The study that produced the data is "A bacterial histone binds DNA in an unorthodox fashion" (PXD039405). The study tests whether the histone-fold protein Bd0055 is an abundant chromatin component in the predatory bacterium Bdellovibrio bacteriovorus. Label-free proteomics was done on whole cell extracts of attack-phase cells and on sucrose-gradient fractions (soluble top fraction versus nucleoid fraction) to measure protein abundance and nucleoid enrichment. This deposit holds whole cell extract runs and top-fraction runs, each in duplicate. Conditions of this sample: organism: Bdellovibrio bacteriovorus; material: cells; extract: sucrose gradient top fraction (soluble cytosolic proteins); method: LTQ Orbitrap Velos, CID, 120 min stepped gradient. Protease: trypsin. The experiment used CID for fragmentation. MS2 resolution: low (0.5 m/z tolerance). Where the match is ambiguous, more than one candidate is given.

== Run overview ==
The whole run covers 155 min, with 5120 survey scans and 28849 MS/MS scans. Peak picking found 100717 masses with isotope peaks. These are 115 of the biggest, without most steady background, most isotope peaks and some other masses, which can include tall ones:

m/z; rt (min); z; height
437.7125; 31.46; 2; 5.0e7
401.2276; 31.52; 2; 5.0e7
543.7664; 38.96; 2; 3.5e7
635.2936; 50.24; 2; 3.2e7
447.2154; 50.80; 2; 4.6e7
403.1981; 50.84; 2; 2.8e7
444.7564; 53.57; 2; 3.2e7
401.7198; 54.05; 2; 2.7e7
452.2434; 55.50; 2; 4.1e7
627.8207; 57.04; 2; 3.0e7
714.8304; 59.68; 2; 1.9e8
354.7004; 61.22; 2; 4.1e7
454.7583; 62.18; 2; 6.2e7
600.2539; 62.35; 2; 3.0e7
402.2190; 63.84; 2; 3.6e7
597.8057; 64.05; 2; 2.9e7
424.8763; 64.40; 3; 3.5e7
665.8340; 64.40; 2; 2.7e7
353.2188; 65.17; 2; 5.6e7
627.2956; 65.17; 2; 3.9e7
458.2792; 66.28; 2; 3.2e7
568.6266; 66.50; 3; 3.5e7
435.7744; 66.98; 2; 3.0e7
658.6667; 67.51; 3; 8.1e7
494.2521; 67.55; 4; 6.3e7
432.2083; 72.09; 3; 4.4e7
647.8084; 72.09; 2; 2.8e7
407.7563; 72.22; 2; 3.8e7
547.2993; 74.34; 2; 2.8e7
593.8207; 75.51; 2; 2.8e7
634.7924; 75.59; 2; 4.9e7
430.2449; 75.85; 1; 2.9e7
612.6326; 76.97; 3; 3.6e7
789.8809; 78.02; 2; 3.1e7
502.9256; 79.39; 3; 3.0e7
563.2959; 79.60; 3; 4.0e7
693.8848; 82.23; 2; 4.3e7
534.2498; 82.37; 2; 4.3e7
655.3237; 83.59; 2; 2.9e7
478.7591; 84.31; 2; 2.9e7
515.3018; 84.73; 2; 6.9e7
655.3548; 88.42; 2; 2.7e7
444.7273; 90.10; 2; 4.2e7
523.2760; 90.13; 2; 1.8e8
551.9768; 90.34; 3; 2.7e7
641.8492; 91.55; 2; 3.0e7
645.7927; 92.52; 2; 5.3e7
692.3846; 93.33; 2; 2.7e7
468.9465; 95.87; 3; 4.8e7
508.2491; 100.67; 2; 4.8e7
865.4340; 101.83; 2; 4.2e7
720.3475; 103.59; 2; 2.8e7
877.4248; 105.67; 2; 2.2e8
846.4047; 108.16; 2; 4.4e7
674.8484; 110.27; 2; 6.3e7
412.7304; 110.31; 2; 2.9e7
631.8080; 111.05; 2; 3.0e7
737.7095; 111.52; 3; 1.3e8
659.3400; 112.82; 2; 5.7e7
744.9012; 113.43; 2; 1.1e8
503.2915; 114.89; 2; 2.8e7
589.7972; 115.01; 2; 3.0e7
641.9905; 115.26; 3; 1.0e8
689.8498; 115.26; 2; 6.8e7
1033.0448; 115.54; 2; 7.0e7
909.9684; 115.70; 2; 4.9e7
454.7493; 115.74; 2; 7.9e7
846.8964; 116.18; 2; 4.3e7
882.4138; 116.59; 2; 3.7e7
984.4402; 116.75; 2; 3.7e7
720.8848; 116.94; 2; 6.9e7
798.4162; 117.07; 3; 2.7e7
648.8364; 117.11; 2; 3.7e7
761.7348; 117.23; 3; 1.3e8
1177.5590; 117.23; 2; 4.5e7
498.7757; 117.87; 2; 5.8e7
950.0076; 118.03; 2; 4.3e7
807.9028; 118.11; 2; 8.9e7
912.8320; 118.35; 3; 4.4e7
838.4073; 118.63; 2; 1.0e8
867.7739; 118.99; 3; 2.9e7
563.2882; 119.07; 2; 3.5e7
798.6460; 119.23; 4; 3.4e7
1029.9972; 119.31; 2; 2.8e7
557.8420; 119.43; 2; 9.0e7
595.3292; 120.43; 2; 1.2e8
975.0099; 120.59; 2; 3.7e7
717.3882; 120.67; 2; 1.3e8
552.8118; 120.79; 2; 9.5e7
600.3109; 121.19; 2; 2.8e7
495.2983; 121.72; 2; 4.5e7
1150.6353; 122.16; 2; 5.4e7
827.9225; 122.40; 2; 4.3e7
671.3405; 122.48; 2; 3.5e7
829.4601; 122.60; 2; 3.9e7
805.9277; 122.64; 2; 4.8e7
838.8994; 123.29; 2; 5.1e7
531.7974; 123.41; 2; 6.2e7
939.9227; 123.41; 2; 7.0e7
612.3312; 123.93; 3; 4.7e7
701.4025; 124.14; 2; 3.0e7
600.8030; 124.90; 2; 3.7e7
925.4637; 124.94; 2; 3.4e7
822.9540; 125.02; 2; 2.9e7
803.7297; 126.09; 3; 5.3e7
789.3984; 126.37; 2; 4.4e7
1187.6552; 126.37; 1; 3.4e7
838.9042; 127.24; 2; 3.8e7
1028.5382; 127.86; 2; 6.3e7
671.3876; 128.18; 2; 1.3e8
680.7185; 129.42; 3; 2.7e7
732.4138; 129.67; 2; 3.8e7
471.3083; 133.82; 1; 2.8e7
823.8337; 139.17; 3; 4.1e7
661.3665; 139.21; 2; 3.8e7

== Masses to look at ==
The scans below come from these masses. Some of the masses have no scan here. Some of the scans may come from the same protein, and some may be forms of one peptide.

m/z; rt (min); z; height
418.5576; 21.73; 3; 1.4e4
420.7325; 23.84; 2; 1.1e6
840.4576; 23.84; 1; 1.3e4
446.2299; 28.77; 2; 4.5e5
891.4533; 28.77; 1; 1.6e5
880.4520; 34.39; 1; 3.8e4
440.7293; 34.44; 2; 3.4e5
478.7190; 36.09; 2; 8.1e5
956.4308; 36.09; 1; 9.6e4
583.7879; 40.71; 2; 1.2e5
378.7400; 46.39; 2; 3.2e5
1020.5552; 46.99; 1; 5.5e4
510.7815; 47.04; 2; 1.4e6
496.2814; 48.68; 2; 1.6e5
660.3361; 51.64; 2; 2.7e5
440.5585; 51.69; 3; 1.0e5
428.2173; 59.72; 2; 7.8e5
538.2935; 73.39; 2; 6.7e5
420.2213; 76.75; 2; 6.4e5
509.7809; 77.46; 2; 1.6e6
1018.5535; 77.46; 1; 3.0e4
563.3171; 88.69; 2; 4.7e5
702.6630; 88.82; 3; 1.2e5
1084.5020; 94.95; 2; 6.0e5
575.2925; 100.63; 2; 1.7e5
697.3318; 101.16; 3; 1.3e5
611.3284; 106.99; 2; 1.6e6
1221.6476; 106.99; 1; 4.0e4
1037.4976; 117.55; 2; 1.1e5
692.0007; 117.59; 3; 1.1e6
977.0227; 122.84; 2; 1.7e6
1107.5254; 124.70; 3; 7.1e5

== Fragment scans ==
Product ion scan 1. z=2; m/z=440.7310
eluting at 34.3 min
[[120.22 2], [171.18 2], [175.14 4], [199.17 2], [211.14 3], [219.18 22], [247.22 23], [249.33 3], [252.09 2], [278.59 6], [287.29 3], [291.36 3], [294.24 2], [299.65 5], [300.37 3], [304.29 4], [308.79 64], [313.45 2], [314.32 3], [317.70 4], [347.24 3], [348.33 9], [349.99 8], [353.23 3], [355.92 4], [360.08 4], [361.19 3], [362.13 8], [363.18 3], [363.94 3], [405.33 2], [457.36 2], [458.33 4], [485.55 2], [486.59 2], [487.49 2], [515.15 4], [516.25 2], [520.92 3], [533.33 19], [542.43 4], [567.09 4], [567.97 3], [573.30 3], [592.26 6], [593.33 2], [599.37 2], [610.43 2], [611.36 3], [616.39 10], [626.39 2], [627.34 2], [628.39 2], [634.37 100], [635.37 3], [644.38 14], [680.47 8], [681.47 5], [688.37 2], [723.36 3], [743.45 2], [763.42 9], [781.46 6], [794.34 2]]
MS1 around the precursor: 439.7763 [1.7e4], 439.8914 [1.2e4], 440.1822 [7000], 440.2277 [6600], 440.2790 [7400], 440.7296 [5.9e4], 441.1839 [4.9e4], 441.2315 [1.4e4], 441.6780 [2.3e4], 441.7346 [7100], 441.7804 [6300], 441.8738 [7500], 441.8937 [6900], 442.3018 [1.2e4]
Interpreted peaks:
mz,ion
175.14,y1
304.29,y2
405.33,y3
533.33,y4
634.37,y5
781.46,y6
247.22,b2
348.33,b3
616.39,y5-H2O
308.79,y5-H2O++
763.42,y6-H2O
458.33,b4-H2O
688.37,b6-H2O
219.18,a2
120.22,immonium F
635.37,y5 13C
Best candidate: VFTQTER
Estimated confidence: 99%
Other possibilities: none

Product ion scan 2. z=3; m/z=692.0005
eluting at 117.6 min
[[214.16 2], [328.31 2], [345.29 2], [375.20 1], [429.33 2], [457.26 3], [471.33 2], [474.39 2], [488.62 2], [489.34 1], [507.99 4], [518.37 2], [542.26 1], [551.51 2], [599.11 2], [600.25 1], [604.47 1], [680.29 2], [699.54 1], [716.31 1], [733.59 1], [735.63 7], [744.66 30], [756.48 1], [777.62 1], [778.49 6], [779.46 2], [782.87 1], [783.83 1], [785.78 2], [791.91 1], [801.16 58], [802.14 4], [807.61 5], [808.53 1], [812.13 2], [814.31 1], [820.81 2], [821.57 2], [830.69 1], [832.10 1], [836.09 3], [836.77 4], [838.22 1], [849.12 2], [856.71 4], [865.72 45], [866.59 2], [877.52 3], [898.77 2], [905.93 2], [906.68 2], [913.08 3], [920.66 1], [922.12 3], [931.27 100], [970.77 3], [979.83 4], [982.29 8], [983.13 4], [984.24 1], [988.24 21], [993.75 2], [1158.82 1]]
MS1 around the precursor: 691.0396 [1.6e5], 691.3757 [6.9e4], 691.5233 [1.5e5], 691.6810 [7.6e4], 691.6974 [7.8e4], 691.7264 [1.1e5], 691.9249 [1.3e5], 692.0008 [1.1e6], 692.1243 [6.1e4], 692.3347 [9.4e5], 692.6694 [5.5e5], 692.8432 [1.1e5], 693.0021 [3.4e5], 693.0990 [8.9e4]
Interpreted peaks:
mz,ion
778.49,y6
877.52,y7
507.99,y8++
744.66,y13++
801.16,y14++
865.72,y15++
931.27,y16++
988.24,y17++
345.29,b3
922.12,y16-H2O++
457.26,b4-NH3
779.46,y6 13C
Best candidate: VNMELEVTGSHVMEELEK
Estimated confidence: 99%
Other possibilities: none

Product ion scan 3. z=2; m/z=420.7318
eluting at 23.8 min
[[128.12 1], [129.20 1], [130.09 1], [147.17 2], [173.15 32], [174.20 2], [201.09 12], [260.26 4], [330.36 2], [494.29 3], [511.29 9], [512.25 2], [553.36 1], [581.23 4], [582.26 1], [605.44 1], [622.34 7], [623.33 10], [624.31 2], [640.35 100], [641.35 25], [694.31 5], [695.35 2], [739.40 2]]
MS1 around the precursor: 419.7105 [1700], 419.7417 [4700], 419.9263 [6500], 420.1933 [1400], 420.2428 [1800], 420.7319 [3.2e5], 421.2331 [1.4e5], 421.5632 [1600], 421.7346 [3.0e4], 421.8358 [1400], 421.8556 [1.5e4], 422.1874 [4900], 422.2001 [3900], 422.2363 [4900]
Interpreted peaks:
mz,ion
147.17,y1
260.26,y2
511.29,y4
640.35,y5
739.40,y6
201.09,b2
581.23,b5
694.31,b6
494.29,y4-NH3
622.34,y5-H2O
623.33,y5-NH3
173.15,a2
512.25,y4 13C
582.26,b5 13C
624.31,y5-NH3 13C
641.35,y5 13C
695.35,b6 13C
Best candidate: TVENHIK
Estimated confidence: 99%
Other possibilities: none

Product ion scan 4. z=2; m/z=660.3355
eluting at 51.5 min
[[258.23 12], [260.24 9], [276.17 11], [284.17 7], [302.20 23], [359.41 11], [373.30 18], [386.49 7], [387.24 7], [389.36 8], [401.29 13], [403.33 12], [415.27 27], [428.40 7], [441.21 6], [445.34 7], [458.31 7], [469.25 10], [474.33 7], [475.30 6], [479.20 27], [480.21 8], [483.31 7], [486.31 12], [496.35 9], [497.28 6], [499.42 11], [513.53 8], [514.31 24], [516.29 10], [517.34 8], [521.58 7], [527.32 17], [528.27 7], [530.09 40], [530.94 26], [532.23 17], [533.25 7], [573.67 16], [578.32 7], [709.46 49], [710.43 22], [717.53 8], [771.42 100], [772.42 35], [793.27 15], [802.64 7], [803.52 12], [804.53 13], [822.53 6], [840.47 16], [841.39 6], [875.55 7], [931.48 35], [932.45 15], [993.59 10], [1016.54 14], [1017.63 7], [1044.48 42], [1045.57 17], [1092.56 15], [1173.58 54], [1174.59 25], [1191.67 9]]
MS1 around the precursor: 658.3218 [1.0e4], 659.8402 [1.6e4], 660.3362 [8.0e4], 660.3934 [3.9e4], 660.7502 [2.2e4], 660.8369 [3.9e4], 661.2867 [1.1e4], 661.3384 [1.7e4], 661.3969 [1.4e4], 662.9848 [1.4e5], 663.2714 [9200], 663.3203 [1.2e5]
Interpreted peaks:
mz,ion
276.17,y2
389.36,y3
793.27,y6
993.59,y8
1092.56,y9
428.40,b4
527.32,b5
771.42,b7
931.48,b8
1044.48,b9
1173.58,b10
258.23,y2-H2O
532.23,y4-NH3
1016.54,a9
528.27,b5 13C
533.25,y4-NH3 13C
772.42,b7 13C
932.45,b8 13C
1045.57,b9 13C
1174.59,b10 13C
Best candidate: ARVTVEDC[Carbamidomethyl]LEK
Estimated confidence: 99%
Other possibilities: none

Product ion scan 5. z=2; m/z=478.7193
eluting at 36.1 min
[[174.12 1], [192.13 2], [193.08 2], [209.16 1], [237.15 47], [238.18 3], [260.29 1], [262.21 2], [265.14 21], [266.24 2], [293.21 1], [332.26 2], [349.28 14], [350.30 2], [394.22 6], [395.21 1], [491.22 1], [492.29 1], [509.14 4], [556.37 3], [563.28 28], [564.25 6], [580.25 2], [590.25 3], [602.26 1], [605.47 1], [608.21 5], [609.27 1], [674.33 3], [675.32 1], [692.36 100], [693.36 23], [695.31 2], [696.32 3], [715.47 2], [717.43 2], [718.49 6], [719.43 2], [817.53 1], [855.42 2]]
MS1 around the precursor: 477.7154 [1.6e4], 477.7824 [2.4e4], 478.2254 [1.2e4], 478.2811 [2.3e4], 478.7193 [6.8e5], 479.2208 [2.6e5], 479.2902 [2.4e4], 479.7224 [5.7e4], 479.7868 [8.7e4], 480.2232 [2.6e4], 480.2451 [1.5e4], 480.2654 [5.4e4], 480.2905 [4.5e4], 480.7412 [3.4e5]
Interpreted peaks:
mz,ion
262.21,y2
349.28,y3
563.28,y5
692.36,y6
265.14,b2
394.22,b3
509.14,b4
608.21,b5
695.31,b6
674.33,y6-H2O
590.25,b5-H2O
237.15,a2
350.30,y3 13C
395.21,b3 13C
564.25,y5 13C
609.27,b5 13C
693.36,y6 13C
Best candidate: TYEDVSSR
Estimated confidence: 99%
Other possibilities: none

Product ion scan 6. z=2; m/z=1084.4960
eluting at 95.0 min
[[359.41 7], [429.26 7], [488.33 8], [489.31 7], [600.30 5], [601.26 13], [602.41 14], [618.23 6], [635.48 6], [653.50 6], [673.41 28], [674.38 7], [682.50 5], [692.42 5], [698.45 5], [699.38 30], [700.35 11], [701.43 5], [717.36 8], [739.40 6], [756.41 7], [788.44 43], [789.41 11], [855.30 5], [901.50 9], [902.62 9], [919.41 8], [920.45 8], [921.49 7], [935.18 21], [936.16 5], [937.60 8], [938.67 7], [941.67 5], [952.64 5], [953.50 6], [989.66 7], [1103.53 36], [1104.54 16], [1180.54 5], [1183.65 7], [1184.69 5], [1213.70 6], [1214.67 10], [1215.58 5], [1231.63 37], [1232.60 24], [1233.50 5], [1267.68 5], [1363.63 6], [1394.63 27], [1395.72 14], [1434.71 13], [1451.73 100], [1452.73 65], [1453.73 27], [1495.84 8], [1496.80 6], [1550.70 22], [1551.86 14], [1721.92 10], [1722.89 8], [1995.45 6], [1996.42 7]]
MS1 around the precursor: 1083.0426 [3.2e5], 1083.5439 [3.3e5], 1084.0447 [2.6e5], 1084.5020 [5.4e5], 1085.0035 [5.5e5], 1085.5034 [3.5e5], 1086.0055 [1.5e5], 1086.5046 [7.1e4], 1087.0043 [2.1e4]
Interpreted peaks:
mz,ion
359.41,y3
488.33,y4
602.41,y5
673.41,y6
788.44,y7
901.50,y8
1103.53,y10
1231.63,y11
1394.63,y12
1451.73,y13
1550.70,y14
1721.92,y16
935.18,y17++
618.23,b6
717.36,b7
937.60,b9
1180.54,b11
1267.68,b12
1495.84,b14
1213.70,y11-H2O
1214.67,y11-NH3
1434.71,y13-NH3
429.26,b4-H2O
600.30,b6-H2O
601.26,b6-NH3
699.38,b7-H2O
756.41,b8-H2O
919.41,b9-H2O
920.45,b9-NH3
1363.63,b13-NH3
674.38,y6 13C
789.41,y7 13C
1104.54,y10 13C
1215.58,y11-NH3 13C
1232.60,y11 13C
1395.72,y12 13C
1452.73,y13 13C
1496.80,b14 13C
1551.86,y14 13C
1722.89,y16 13C
Best candidate: EVAM[Oxidation]GNVGYQDSLDANEAIR
Estimated confidence: 99%
Other possibilities: none

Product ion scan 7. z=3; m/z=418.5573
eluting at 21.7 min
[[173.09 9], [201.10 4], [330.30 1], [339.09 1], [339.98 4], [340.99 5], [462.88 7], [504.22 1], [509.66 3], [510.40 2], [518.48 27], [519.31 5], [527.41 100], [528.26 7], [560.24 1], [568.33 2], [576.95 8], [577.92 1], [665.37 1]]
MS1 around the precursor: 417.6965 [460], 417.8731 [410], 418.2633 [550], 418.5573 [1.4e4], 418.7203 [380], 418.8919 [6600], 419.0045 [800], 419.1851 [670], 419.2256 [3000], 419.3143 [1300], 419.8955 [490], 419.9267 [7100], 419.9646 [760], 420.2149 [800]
Interpreted peaks:
mz,ion
462.88,y7++
527.41,y8++
576.95,y9++
201.10,b2
518.48,y8-H2O++
173.09,a2
Best candidate: TVENHIK[Carbamidomethyl]NNK
Estimated confidence: 35%
Other possibilities: none

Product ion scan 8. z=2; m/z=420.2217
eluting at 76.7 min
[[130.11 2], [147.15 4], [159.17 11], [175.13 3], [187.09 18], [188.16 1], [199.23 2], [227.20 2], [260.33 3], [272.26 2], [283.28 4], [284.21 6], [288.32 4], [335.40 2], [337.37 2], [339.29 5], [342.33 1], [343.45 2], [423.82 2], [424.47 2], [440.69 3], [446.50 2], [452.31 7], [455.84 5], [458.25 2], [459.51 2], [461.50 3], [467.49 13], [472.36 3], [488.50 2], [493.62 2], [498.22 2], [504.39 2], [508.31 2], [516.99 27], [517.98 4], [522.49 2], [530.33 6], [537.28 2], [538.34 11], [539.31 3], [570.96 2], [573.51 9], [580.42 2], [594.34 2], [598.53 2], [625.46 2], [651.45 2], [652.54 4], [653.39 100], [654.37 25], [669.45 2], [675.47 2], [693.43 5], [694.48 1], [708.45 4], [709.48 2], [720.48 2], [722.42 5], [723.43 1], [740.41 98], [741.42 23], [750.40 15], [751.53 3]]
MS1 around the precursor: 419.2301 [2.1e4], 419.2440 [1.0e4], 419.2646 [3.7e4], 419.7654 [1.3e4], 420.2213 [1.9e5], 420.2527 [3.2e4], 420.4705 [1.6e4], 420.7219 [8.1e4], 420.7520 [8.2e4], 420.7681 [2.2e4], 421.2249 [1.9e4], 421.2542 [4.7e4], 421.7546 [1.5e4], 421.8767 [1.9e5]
Interpreted peaks:
mz,ion
147.15,y1
260.33,y2
538.34,y4
653.39,y5
740.41,y6
187.09,b2
693.43,b6
722.42,y6-H2O
284.21,b3-H2O
159.17,a2
539.31,y4 13C
654.37,y5 13C
694.48,b6 13C
741.42,y6 13C
Best candidate: VSDMFLK
Estimated confidence: 95%
Other possibilities: none

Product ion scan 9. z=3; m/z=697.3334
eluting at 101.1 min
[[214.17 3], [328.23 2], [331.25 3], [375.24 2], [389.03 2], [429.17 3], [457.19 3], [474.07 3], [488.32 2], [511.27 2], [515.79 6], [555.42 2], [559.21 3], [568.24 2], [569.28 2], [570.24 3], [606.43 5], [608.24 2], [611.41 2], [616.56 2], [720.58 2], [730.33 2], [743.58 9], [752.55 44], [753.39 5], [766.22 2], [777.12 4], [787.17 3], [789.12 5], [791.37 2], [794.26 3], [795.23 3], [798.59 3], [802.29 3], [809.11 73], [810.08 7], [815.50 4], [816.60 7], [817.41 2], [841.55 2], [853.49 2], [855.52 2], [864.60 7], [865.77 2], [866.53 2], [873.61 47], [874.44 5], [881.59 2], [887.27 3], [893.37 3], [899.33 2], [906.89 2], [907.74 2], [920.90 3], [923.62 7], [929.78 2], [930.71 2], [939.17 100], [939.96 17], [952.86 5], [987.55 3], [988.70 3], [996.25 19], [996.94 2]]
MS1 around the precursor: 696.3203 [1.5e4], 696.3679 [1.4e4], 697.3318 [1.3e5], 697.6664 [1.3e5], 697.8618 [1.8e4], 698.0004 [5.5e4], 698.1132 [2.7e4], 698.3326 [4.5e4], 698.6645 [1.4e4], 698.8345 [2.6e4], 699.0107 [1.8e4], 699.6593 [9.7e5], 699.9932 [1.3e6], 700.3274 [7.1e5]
Compared with scan 2, this peptide measures about 16.00 Da heavier. Moved by the same mass, divided by the ion's charge: scan 2's y6 to 794.26, y7 to 893.37, y13++ to 752.55, y14++ to 809.11, y15++ to 873.61.
Interpreted peaks:
mz,ion
794.26,y6
893.37,y7
752.55,y13++
809.11,y14++
873.61,y15++
939.17,y16++
996.25,y17++
214.17,b2
474.07,b4
815.50,b7
743.58,y13-H2O++
457.19,b4-NH3
569.28,b5-H2O
Best candidate: VNMELEVTGSHVM[Oxidation]EELEK
Estimated confidence: 99%
Other possibilities: none

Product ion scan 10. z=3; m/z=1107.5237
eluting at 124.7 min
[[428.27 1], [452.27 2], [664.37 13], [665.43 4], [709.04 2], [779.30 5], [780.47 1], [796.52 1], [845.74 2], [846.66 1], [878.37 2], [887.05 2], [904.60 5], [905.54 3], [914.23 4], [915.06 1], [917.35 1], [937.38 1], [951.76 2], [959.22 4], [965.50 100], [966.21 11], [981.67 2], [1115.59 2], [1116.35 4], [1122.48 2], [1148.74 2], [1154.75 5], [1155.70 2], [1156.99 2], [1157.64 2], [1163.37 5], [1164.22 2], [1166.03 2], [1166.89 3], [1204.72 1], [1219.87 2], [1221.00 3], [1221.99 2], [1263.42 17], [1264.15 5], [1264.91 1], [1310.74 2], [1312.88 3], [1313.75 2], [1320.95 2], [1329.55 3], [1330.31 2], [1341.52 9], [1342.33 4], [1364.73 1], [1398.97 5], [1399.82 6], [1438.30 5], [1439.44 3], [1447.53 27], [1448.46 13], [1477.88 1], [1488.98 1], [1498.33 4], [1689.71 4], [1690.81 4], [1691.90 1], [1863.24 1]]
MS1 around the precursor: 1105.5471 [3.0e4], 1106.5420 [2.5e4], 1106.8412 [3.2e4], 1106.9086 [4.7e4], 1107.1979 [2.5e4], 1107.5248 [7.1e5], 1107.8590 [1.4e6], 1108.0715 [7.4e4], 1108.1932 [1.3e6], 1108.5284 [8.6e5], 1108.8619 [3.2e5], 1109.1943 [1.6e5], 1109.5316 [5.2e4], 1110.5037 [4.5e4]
Interpreted peaks:
mz,ion
664.37,y6
878.37,y8
1122.48,y10
1689.71,y15
1163.37,y21++
1263.42,y23++
1312.88,y24++
1341.52,y25++
1398.97,y26++
1447.53,y27++
965.50,y27+++
1438.30,y27-H2O++
665.43,y6 13C
1690.81,y15 13C
Best candidate: YYTPN[Deamidated]GVSIQAEGIHPDIEIEDVDPDAFSK
Estimated confidence: 60%
Other possibilities: YYTPNGVSIQ[Deamidated]AEGIHPDIEIEDVDPDAFSK (prob. 5%)
The peaks do not settle the modification site.

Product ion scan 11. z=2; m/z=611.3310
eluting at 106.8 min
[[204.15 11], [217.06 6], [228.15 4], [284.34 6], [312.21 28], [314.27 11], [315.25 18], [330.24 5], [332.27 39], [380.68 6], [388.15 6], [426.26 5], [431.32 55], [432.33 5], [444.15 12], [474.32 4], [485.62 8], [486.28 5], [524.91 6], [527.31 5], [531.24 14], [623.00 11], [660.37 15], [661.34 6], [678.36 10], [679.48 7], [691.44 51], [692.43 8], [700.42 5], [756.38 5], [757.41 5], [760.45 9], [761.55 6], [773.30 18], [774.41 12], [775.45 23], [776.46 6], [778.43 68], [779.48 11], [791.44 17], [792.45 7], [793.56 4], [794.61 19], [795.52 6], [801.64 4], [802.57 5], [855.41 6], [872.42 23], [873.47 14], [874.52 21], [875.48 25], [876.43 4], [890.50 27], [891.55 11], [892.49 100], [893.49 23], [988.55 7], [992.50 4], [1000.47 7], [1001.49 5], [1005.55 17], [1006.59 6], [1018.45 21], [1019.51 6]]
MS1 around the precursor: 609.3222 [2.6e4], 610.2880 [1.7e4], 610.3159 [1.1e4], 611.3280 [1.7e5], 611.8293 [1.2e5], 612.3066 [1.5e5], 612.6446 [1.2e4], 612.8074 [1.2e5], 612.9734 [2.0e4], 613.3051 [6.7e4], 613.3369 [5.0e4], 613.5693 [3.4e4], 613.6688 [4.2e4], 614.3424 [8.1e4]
Interpreted peaks:
mz,ion
204.15,y2
332.27,y3
431.32,y4
691.44,y6
778.43,y7
892.49,y8
1005.55,y9
217.06,b2
330.24,b3
444.15,b4
531.24,b5
678.36,b6
791.44,b7
890.50,b8
1018.45,b9
314.27,y3-H2O
315.25,y3-NH3
527.31,y5-NH3
760.45,y7-H2O
874.52,y8-H2O
875.48,y8-NH3
988.55,y9-NH3
312.21,b3-H2O
426.26,b4-H2O
660.37,b6-H2O
773.30,b7-H2O
872.42,b8-H2O
1000.47,b9-H2O
432.33,y4 13C
692.43,y6 13C
761.55,y7-H2O 13C
779.48,y7 13C
792.45,b7 13C
876.43,y8-NH3 13C
891.55,b8 13C
893.49,y8 13C
1006.59,y9 13C
1019.51,b9 13C
Best candidate: DTINSFLVQGK
Estimated confidence: 99%
Other possibilities: none

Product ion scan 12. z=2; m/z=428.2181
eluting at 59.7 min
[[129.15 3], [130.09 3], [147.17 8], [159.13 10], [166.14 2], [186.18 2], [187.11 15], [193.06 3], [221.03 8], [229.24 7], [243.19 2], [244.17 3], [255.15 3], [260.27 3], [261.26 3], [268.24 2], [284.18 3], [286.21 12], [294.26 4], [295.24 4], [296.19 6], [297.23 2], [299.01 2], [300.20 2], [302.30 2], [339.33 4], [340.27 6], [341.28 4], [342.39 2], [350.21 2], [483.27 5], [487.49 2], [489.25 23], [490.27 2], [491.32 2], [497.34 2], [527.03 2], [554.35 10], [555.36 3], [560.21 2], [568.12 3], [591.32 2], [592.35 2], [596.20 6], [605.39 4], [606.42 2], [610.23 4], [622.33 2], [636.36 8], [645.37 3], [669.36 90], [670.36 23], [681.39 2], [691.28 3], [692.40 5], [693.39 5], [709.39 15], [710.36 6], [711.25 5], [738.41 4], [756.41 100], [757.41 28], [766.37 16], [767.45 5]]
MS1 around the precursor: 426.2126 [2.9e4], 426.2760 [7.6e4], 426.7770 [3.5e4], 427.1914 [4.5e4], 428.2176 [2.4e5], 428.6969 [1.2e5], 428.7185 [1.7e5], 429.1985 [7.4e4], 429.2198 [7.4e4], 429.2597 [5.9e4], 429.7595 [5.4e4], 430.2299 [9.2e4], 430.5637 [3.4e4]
Compared with scan 8, this peptide measures about 15.99 Da heavier. Shared peaks include that scan's b2, y1 and y2. Shifted by that mass: that scan's b6 to 709.39, y4 to 554.35, y5 to 669.36, y6 to 756.41.
Interpreted peaks:
mz,ion
147.17,y1
260.27,y2
554.35,y4
669.36,y5
756.41,y6
187.11,b2
302.30,b3
596.20,b5
709.39,b6
129.15,y1-H2O
130.09,y1-NH3
243.19,y2-NH3
738.41,y6-H2O
284.18,b3-H2O
691.28,b6-H2O
159.13,a2
681.39,a6
555.36,y4 13C
670.36,y5 13C
710.36,b6 13C
757.41,y6 13C
Best candidate: VSDM[Oxidation]FLK
Estimated confidence: 99%
Other possibilities: none

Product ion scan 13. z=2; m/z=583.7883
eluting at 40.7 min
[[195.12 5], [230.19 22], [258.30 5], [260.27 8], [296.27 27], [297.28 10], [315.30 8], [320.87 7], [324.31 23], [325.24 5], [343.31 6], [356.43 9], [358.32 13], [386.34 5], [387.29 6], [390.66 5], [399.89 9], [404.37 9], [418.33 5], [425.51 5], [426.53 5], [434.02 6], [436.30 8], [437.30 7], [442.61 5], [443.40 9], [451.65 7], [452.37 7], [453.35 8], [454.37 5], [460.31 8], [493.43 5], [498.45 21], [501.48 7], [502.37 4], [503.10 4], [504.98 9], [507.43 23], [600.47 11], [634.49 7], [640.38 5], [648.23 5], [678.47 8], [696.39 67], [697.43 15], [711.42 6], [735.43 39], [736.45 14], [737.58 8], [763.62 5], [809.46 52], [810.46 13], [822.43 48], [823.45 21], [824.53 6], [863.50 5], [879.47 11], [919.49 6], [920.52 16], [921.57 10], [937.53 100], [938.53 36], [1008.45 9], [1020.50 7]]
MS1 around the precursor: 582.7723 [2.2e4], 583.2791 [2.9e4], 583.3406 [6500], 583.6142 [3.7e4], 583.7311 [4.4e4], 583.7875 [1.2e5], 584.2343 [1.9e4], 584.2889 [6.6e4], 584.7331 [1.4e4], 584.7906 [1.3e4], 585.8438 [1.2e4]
Interpreted peaks:
mz,ion
404.37,y3
696.39,y5
809.46,y6
937.53,y7
230.19,b2
358.32,b3
634.49,b5
1020.50,b8
386.34,y3-H2O
387.29,y3-NH3
919.49,y7-H2O
920.52,y7-NH3
460.31,y7-H2O++
453.35,b4-H2O
735.43,a6
863.50,a7
697.43,y5 13C
810.46,y6 13C
921.57,y7-NH3 13C
938.53,y7 13C
Best candidate: TQQLYEQEK
Estimated confidence: 99%
Other possibilities: none

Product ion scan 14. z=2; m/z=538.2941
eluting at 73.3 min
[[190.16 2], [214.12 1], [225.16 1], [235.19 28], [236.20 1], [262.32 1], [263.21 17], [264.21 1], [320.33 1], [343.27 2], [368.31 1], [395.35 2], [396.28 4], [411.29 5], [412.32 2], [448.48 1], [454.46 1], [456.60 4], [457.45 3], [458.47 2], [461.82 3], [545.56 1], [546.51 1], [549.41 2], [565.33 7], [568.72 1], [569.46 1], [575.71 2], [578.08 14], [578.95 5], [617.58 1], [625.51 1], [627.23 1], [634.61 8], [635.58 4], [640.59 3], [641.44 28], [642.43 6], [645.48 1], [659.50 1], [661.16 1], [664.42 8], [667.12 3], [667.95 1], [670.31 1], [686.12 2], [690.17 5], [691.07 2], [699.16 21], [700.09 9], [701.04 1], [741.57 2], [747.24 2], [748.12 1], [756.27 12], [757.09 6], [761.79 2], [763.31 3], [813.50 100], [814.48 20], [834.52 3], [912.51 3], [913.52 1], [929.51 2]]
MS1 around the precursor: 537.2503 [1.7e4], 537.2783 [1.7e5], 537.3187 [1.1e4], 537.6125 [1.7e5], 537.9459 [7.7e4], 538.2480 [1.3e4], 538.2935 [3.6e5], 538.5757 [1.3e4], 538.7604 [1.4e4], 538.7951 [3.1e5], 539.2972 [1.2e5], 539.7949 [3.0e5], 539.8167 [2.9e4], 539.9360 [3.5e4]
Interpreted peaks:
mz,ion
641.44,y6
756.27,y7
813.50,y8
263.21,b2
235.19,a2
642.43,y6 13C
757.09,y7 13C
814.48,y8 13C
Best candidate: YVGDPINAVK
Estimated confidence: 99%
Other possibilities: none

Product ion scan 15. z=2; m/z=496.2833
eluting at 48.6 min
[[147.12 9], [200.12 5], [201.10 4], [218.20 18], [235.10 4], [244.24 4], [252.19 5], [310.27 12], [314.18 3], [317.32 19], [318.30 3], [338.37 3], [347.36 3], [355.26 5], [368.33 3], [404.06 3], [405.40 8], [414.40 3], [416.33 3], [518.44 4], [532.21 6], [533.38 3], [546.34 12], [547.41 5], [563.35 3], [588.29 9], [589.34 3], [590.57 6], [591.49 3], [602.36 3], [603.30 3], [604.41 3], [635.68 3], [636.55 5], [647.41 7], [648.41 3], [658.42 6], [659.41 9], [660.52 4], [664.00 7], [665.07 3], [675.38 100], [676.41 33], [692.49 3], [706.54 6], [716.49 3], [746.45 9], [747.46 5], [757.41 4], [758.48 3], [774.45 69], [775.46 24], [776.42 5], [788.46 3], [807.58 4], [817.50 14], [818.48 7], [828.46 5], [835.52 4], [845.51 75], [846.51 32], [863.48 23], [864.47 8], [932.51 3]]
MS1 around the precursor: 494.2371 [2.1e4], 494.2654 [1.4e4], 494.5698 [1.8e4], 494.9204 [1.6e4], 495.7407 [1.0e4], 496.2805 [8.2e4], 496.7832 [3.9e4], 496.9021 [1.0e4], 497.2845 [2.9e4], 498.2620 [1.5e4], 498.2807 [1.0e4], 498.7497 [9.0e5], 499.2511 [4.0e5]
Interpreted peaks:
mz,ion
147.12,y1
218.20,y2
317.32,y3
706.54,y6
835.52,y7
546.34,b4
675.38,b5
774.45,b6
845.51,b7
416.33,b3-NH3
658.42,b5-NH3
757.41,b6-NH3
828.46,b7-NH3
647.41,a5
746.45,a6
817.50,y7-H2O or a7
547.41,b4 13C
676.41,b5 13C
775.46,b6 13C
846.51,b7 13C
Best candidate: REFIEVAK
Estimated confidence: 99%
Other possibilities: none

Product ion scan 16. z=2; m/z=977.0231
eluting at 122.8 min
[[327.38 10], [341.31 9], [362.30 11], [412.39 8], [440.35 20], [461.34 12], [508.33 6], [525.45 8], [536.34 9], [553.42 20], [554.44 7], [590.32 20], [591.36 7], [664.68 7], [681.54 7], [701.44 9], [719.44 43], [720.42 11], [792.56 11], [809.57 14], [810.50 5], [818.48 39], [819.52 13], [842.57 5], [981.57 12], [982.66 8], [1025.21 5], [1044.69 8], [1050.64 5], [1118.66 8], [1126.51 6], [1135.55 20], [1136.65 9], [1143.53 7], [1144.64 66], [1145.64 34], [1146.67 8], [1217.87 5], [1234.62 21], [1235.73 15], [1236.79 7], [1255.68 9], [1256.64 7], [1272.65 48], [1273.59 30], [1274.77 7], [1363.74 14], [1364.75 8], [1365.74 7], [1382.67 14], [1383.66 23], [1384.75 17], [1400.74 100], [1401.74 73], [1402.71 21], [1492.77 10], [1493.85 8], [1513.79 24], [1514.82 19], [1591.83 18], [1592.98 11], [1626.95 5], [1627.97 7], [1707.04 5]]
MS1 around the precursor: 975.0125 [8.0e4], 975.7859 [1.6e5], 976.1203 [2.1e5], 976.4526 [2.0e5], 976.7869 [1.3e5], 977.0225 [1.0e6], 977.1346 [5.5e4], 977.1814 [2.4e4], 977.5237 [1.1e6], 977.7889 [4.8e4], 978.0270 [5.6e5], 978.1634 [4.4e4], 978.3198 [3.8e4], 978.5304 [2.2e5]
Interpreted peaks:
mz,ion
362.30,y3
461.34,y4
590.32,y5
719.44,y6
818.48,y7
981.57,y8
1144.64,y9
1272.65,y10
1400.74,y11
1513.79,y12
1626.95,y13
327.38,b3
440.35,b4
553.42,b5
681.54,b6
809.57,b7
1135.55,b9
1234.62,b10
1363.74,b11
1492.77,b12
1591.83,b13
701.44,y6-H2O
1126.51,y9-H2O
1255.68,y10-NH3
1382.67,y11-H2O
1383.66,y11-NH3
536.34,b5-NH3
792.56,b7-NH3
1118.66,b9-NH3
412.39,a4
525.45,a5
554.44,b5 13C
591.36,y5 13C
720.42,y6 13C
810.50,b7 13C
819.52,y7 13C
982.66,y8 13C
1136.65,b9 13C
1145.64,y9 13C
1235.73,b10 13C
1256.64,y10-NH3 13C
1273.59,y10 13C
1364.75,b11 13C
1384.75,y11-NH3 13C
1401.74,y11 13C
1493.85,b12 13C
1514.82,y12 13C
1592.98,b13 13C
Best candidate: VLNLIQQYYVEEVNTK
Estimated confidence: 99%
Other possibilities: none

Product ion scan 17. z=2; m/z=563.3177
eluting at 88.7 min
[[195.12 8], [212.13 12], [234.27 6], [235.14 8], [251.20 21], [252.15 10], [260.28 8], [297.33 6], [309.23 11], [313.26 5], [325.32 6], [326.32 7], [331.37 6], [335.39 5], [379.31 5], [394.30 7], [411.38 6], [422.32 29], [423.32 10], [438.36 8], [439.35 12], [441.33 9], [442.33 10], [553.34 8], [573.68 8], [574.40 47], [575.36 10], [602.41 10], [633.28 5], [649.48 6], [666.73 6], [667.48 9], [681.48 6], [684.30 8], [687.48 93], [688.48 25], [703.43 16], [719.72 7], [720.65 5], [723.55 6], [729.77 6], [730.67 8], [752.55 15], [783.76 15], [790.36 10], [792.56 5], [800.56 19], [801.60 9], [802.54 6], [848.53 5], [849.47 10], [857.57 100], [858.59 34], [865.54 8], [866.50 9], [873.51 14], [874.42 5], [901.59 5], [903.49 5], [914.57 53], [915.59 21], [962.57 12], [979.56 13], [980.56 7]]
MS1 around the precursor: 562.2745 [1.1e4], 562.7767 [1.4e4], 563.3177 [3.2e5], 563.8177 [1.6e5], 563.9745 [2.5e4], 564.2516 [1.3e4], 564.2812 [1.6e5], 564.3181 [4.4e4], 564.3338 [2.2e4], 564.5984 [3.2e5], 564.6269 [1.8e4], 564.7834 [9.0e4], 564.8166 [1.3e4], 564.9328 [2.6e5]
Interpreted peaks:
mz,ion
260.28,y2
331.37,y3
574.40,y5
687.48,y6
800.56,y7
857.57,y8
914.57,y9
212.13,b2
326.32,b4
439.35,b5
667.48,b7
866.50,b9
979.56,b10
313.26,y3-H2O
441.33,y4-H2O
442.33,y4-NH3
195.12,b2-NH3
251.20,b3-H2O
309.23,b4-NH3
422.32,b5-NH3
649.48,b7-H2O
848.53,b9-H2O
849.47,b9-NH3
962.57,b10-NH3
411.38,a5
423.32,b5-NH3 13C
575.36,y5 13C
688.48,y6 13C
801.60,y7 13C
858.59,y8 13C
915.59,y9 13C
980.56,b10 13C
Best candidate: NPGGLLDQAIK
Estimated confidence: 99%
Other possibilities: none

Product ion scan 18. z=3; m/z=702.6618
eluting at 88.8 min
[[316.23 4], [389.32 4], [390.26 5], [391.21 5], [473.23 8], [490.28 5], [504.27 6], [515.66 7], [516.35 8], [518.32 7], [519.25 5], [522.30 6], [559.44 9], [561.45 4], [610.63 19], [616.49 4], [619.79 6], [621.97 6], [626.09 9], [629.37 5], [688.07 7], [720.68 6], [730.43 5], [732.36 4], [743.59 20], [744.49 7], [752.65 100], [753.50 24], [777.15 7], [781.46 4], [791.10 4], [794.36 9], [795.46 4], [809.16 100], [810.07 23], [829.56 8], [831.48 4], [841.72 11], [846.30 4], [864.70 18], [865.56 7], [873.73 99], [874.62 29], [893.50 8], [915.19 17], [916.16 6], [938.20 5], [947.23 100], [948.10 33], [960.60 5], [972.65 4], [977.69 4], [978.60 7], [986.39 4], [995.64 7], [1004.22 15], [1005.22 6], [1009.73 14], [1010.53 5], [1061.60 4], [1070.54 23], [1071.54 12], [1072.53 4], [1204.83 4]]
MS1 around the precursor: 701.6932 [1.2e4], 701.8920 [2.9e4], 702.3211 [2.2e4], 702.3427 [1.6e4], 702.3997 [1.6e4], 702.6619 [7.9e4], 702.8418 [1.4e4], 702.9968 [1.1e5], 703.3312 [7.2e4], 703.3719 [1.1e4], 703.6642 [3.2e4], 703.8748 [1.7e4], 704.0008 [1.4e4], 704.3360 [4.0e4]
Compared with scan 9, this peptide measures about 15.99 Da heavier. The peaks in common include scan 9's y6, y7, y13++, y14++ and y15++. Moved by the same mass, divided by the ion's charge: that scan's b4 to 490.28, b7 to 831.48, y16++ to 947.23, y17++ to 1004.22.
Interpreted peaks:
mz,ion
389.32,y3
518.32,y4
794.36,y6
893.50,y7
559.44,y9++
688.07,y12++
752.65,y13++
809.16,y14++
873.73,y15++
947.23,y16++
1004.22,y17++
490.28,b4
732.36,b6
831.48,b7
730.43,b13++
743.59,y13-H2O++
864.70,y15-H2O++
473.23,b4-NH3
795.46,y6 13C
Best candidate: VNM[Oxidation]ELEVTGSHVM[Oxidation]EELEK
Estimated confidence: 99%
Other possibilities: none

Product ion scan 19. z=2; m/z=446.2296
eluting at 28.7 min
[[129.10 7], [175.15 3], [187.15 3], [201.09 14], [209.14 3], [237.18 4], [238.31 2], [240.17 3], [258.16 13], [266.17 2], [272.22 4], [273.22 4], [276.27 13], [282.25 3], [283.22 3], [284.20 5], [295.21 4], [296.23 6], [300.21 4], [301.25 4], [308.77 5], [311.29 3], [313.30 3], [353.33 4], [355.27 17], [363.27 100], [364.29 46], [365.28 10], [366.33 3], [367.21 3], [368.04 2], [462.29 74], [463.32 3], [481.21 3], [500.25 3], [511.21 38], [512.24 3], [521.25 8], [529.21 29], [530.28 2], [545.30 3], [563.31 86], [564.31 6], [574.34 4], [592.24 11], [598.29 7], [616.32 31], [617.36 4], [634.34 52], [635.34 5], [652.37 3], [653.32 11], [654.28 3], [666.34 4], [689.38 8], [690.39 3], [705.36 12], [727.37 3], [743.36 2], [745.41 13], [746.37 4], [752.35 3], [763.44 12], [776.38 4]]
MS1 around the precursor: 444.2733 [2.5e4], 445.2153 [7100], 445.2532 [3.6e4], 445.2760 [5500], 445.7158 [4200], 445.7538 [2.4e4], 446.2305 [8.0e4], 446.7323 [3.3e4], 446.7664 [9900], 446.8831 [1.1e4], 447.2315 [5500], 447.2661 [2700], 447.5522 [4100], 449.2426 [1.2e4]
Interpreted peaks:
mz,ion
175.15,y1
276.27,y2
363.27,y3
462.29,y4
563.31,y5
634.34,y6
763.44,y7
129.10,b2
258.16,b3
529.21,b6
616.32,b7
545.30,y5-H2O
745.41,y7-H2O
240.17,b3-H2O
511.21,b6-H2O
598.29,b7-H2O
689.38,a8
463.32,y4 13C
512.24,b6-H2O 13C
530.28,b6 13C
564.31,y5 13C
635.34,y6 13C
Best candidate: GAEATVSTR
Estimated confidence: 99%
Other possibilities: none

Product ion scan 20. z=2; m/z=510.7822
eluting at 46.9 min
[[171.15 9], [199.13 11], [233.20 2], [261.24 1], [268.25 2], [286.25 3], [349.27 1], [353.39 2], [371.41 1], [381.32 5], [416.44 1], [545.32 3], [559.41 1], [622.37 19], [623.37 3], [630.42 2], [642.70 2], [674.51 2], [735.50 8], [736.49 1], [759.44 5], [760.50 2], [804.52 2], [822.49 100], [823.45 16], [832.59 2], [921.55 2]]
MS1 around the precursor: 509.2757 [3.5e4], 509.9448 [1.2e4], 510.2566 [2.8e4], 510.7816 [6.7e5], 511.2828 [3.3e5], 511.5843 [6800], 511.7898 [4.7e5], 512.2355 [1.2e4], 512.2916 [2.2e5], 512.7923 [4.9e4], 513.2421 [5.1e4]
Interpreted peaks:
mz,ion
349.27,y3
622.37,y6
735.50,y7
822.49,y8
921.55,y9
199.13,b2
286.25,b3
268.25,b3-H2O
381.32,b4-H2O
171.15,a2
623.37,y6 13C
736.49,y7 13C
823.45,y8 13C
Best candidate: VVSIDGTTTK
Estimated confidence: 99%
Other possibilities: none

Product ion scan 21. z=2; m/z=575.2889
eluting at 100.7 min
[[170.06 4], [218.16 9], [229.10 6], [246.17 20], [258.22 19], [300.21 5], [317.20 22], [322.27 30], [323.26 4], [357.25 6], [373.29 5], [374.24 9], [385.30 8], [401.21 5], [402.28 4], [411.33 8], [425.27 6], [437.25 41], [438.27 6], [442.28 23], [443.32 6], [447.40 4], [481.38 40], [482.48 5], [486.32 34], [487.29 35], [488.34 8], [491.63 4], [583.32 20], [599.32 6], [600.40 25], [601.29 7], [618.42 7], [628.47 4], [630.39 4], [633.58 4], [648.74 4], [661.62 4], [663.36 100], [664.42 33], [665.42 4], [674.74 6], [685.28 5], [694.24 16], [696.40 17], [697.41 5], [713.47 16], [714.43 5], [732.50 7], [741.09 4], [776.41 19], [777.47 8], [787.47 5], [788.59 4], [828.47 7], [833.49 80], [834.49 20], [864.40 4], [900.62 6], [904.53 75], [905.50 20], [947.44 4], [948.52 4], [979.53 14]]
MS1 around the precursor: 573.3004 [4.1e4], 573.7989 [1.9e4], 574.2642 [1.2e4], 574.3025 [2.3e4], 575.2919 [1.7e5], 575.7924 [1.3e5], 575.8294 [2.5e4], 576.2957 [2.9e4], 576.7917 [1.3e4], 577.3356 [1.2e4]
Interpreted peaks:
mz,ion
322.27,y2
437.25,y3
663.36,y5
776.41,y6
833.49,y7
904.53,y8
246.17,b2
317.20,b3
374.24,b4
487.29,b5
600.40,b6
713.47,b7
828.47,b8
229.10,b2-NH3
300.21,b3-NH3
357.25,b4-NH3
583.32,b6-NH3
696.40,b7-NH3
218.16,a2
438.27,y3 13C
488.34,b5 13C
601.29,b6 13C
664.42,y5 13C
697.41,b7-NH3 13C
714.43,b7 13C
777.47,y6 13C
834.49,y7 13C
905.50,y8 13C
Best candidate: NMAGLLIDM[Oxidation]R
Estimated confidence: 99%
Other possibilities: none

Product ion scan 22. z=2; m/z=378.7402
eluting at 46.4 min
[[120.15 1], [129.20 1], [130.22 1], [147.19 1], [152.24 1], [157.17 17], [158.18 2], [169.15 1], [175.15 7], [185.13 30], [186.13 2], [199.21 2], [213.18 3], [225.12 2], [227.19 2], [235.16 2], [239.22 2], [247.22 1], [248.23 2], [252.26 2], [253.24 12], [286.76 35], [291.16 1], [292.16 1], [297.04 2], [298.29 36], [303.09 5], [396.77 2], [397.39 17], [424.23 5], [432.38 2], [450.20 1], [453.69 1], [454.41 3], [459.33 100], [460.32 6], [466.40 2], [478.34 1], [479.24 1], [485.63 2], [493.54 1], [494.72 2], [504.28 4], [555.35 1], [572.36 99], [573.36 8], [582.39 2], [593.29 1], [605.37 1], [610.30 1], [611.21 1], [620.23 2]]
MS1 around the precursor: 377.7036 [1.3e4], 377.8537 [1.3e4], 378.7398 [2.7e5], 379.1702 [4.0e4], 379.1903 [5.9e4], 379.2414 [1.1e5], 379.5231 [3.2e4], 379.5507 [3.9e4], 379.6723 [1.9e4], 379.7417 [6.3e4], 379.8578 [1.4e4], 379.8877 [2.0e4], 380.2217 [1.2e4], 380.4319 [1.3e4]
Interpreted peaks:
mz,ion
175.15,y1
303.09,y2
459.33,y4
572.36,y5
286.76,y5++
185.13,b2
298.29,b3
397.39,b4
454.41,b5
157.17,a2 or y1-H2O
460.32,y4 13C
573.36,y5 13C
Best candidate: ALIVGQR
Estimated confidence: 99%
Other possibilities: none

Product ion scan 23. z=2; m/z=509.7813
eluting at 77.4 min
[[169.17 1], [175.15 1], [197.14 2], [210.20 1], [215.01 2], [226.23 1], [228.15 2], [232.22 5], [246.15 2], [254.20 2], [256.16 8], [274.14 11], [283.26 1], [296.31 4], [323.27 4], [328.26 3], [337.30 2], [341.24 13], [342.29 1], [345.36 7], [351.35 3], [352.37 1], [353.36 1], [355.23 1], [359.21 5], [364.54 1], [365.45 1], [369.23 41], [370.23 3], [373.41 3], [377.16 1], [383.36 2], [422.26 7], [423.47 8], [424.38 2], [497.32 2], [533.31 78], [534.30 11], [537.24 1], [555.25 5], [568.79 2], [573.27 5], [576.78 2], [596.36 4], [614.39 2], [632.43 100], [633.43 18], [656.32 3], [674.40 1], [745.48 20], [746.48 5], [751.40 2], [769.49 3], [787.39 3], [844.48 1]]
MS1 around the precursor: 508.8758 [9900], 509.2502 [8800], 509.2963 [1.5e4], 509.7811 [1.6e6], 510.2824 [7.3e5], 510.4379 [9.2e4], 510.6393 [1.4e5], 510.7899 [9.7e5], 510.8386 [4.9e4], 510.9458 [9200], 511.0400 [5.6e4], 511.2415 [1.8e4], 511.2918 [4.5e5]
Interpreted peaks:
mz,ion
232.22,y2
345.36,y3
533.31,y5
632.43,y6
745.48,y7
373.41,y7++
274.14,b3
573.27,b6
787.39,b8
328.26,y3-NH3
256.16,b3-H2O
369.23,b4-H2O
555.25,b6-H2O
656.32,b7-H2O
769.49,b8-H2O
359.21,a4
534.30,y5 13C
633.43,y6 13C
746.48,y7 13C
Best candidate: DGTIVSTIGR
Estimated confidence: 99%
Other possibilities: none

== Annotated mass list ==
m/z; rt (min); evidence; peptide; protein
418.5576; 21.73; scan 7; TVENHIK[Carbamidomethyl]NNK (only a guess); ctpA, if the peptide is right
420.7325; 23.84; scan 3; TVENHIK; ctpA
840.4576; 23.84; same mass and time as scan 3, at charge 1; TVENHIK; ctpA
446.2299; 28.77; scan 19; GAEATVSTR; rpoZ
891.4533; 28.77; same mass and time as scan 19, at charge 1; GAEATVSTR; rpoZ
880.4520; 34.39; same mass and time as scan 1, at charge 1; VFTQTER; folA
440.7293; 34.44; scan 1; VFTQTER; folA
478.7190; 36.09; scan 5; TYEDVSSR; Flagellar protein FliL (A0A1Z3ND25)
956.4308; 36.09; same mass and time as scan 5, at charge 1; TYEDVSSR; Flagellar protein FliL (A0A1Z3ND25)
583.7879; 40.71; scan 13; TQQLYEQEK; Uncharacterized protein (Q6MKB3)
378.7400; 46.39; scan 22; ALIVGQR; ctpA
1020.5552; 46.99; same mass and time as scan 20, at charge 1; VVSIDGTTTK; ctpA
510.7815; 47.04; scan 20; VVSIDGTTTK; ctpA
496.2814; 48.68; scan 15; REFIEVAK; hisF
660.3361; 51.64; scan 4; ARVTVEDC[Carbamidomethyl]LEK; rpoZ
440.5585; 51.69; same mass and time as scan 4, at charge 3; ARVTVEDC[Carbamidomethyl]LEK; rpoZ
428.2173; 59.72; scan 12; VSDM[Oxidation]FLK; ctpA
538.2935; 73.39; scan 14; YVGDPINAVK; hisF
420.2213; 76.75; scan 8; VSDMFLK; ctpA
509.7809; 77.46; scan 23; DGTIVSTIGR; ctpA
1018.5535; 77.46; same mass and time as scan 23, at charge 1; DGTIVSTIGR; ctpA
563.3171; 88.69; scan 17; NPGGLLDQAIK; ctpA
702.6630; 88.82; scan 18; VNM[Oxidation]ELEVTGSHVM[Oxidation]EELEK; Flagellar protein FliL (A0A1Z3ND25)
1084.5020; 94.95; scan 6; EVAM[Oxidation]GNVGYQDSLDANEAIR; rpoZ
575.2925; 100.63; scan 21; NMAGLLIDM[Oxidation]R; ctpA
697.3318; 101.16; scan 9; VNMELEVTGSHVM[Oxidation]EELEK; Flagellar protein FliL (A0A1Z3ND25)
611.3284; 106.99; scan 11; DTINSFLVQGK; Flagellar protein FliL (A0A1Z3ND25)
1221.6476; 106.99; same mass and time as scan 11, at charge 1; DTINSFLVQGK; Flagellar protein FliL (A0A1Z3ND25)
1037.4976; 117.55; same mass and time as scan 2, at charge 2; VNMELEVTGSHVMEELEK; Flagellar protein FliL (A0A1Z3ND25)
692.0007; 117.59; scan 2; VNMELEVTGSHVMEELEK; Flagellar protein FliL (A0A1Z3ND25)
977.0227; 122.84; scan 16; VLNLIQQYYVEEVNTK; ctpA
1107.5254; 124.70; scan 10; YYTPN[Deamidated]GVSIQAEGIHPDIEIEDVDPDAFSK (uncertain); ctpA, if the peptide is right

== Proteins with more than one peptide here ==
- Scans 2, 5, 9, 11 and 18: 3 peptides of Flagellar protein FliL (B9G79_02800, A0A1Z3ND25). These scans cover residues 107-124, 141-148 and 160-170 of its 182 residues.
- Scans 3, 8, 12, 16, 17, 20, 21, 22 and 23: 8 peptides of Carboxyl-terminal protease (ctpA, Q6MRC0). These scans cover residues 48-63, 136-145, 219-225, 229-238, 240-267 and 313-319 of its 458 residues. Scans 7 and 10 may belong here too.
- Scans 4, 6 and 19: 3 peptides of DNA-directed RNA polymerase subunit omega (rpoZ, Q6MMQ7). These scans cover residues 2-12, 33-41 and 52-71 of its 79 residues.
- Scans 14 and 15: 2 peptides of imidazole glycerol-phosphate synthase (hisF, Q6MME3). These scans cover residues 28-37 and 153-160 of its 259 residues.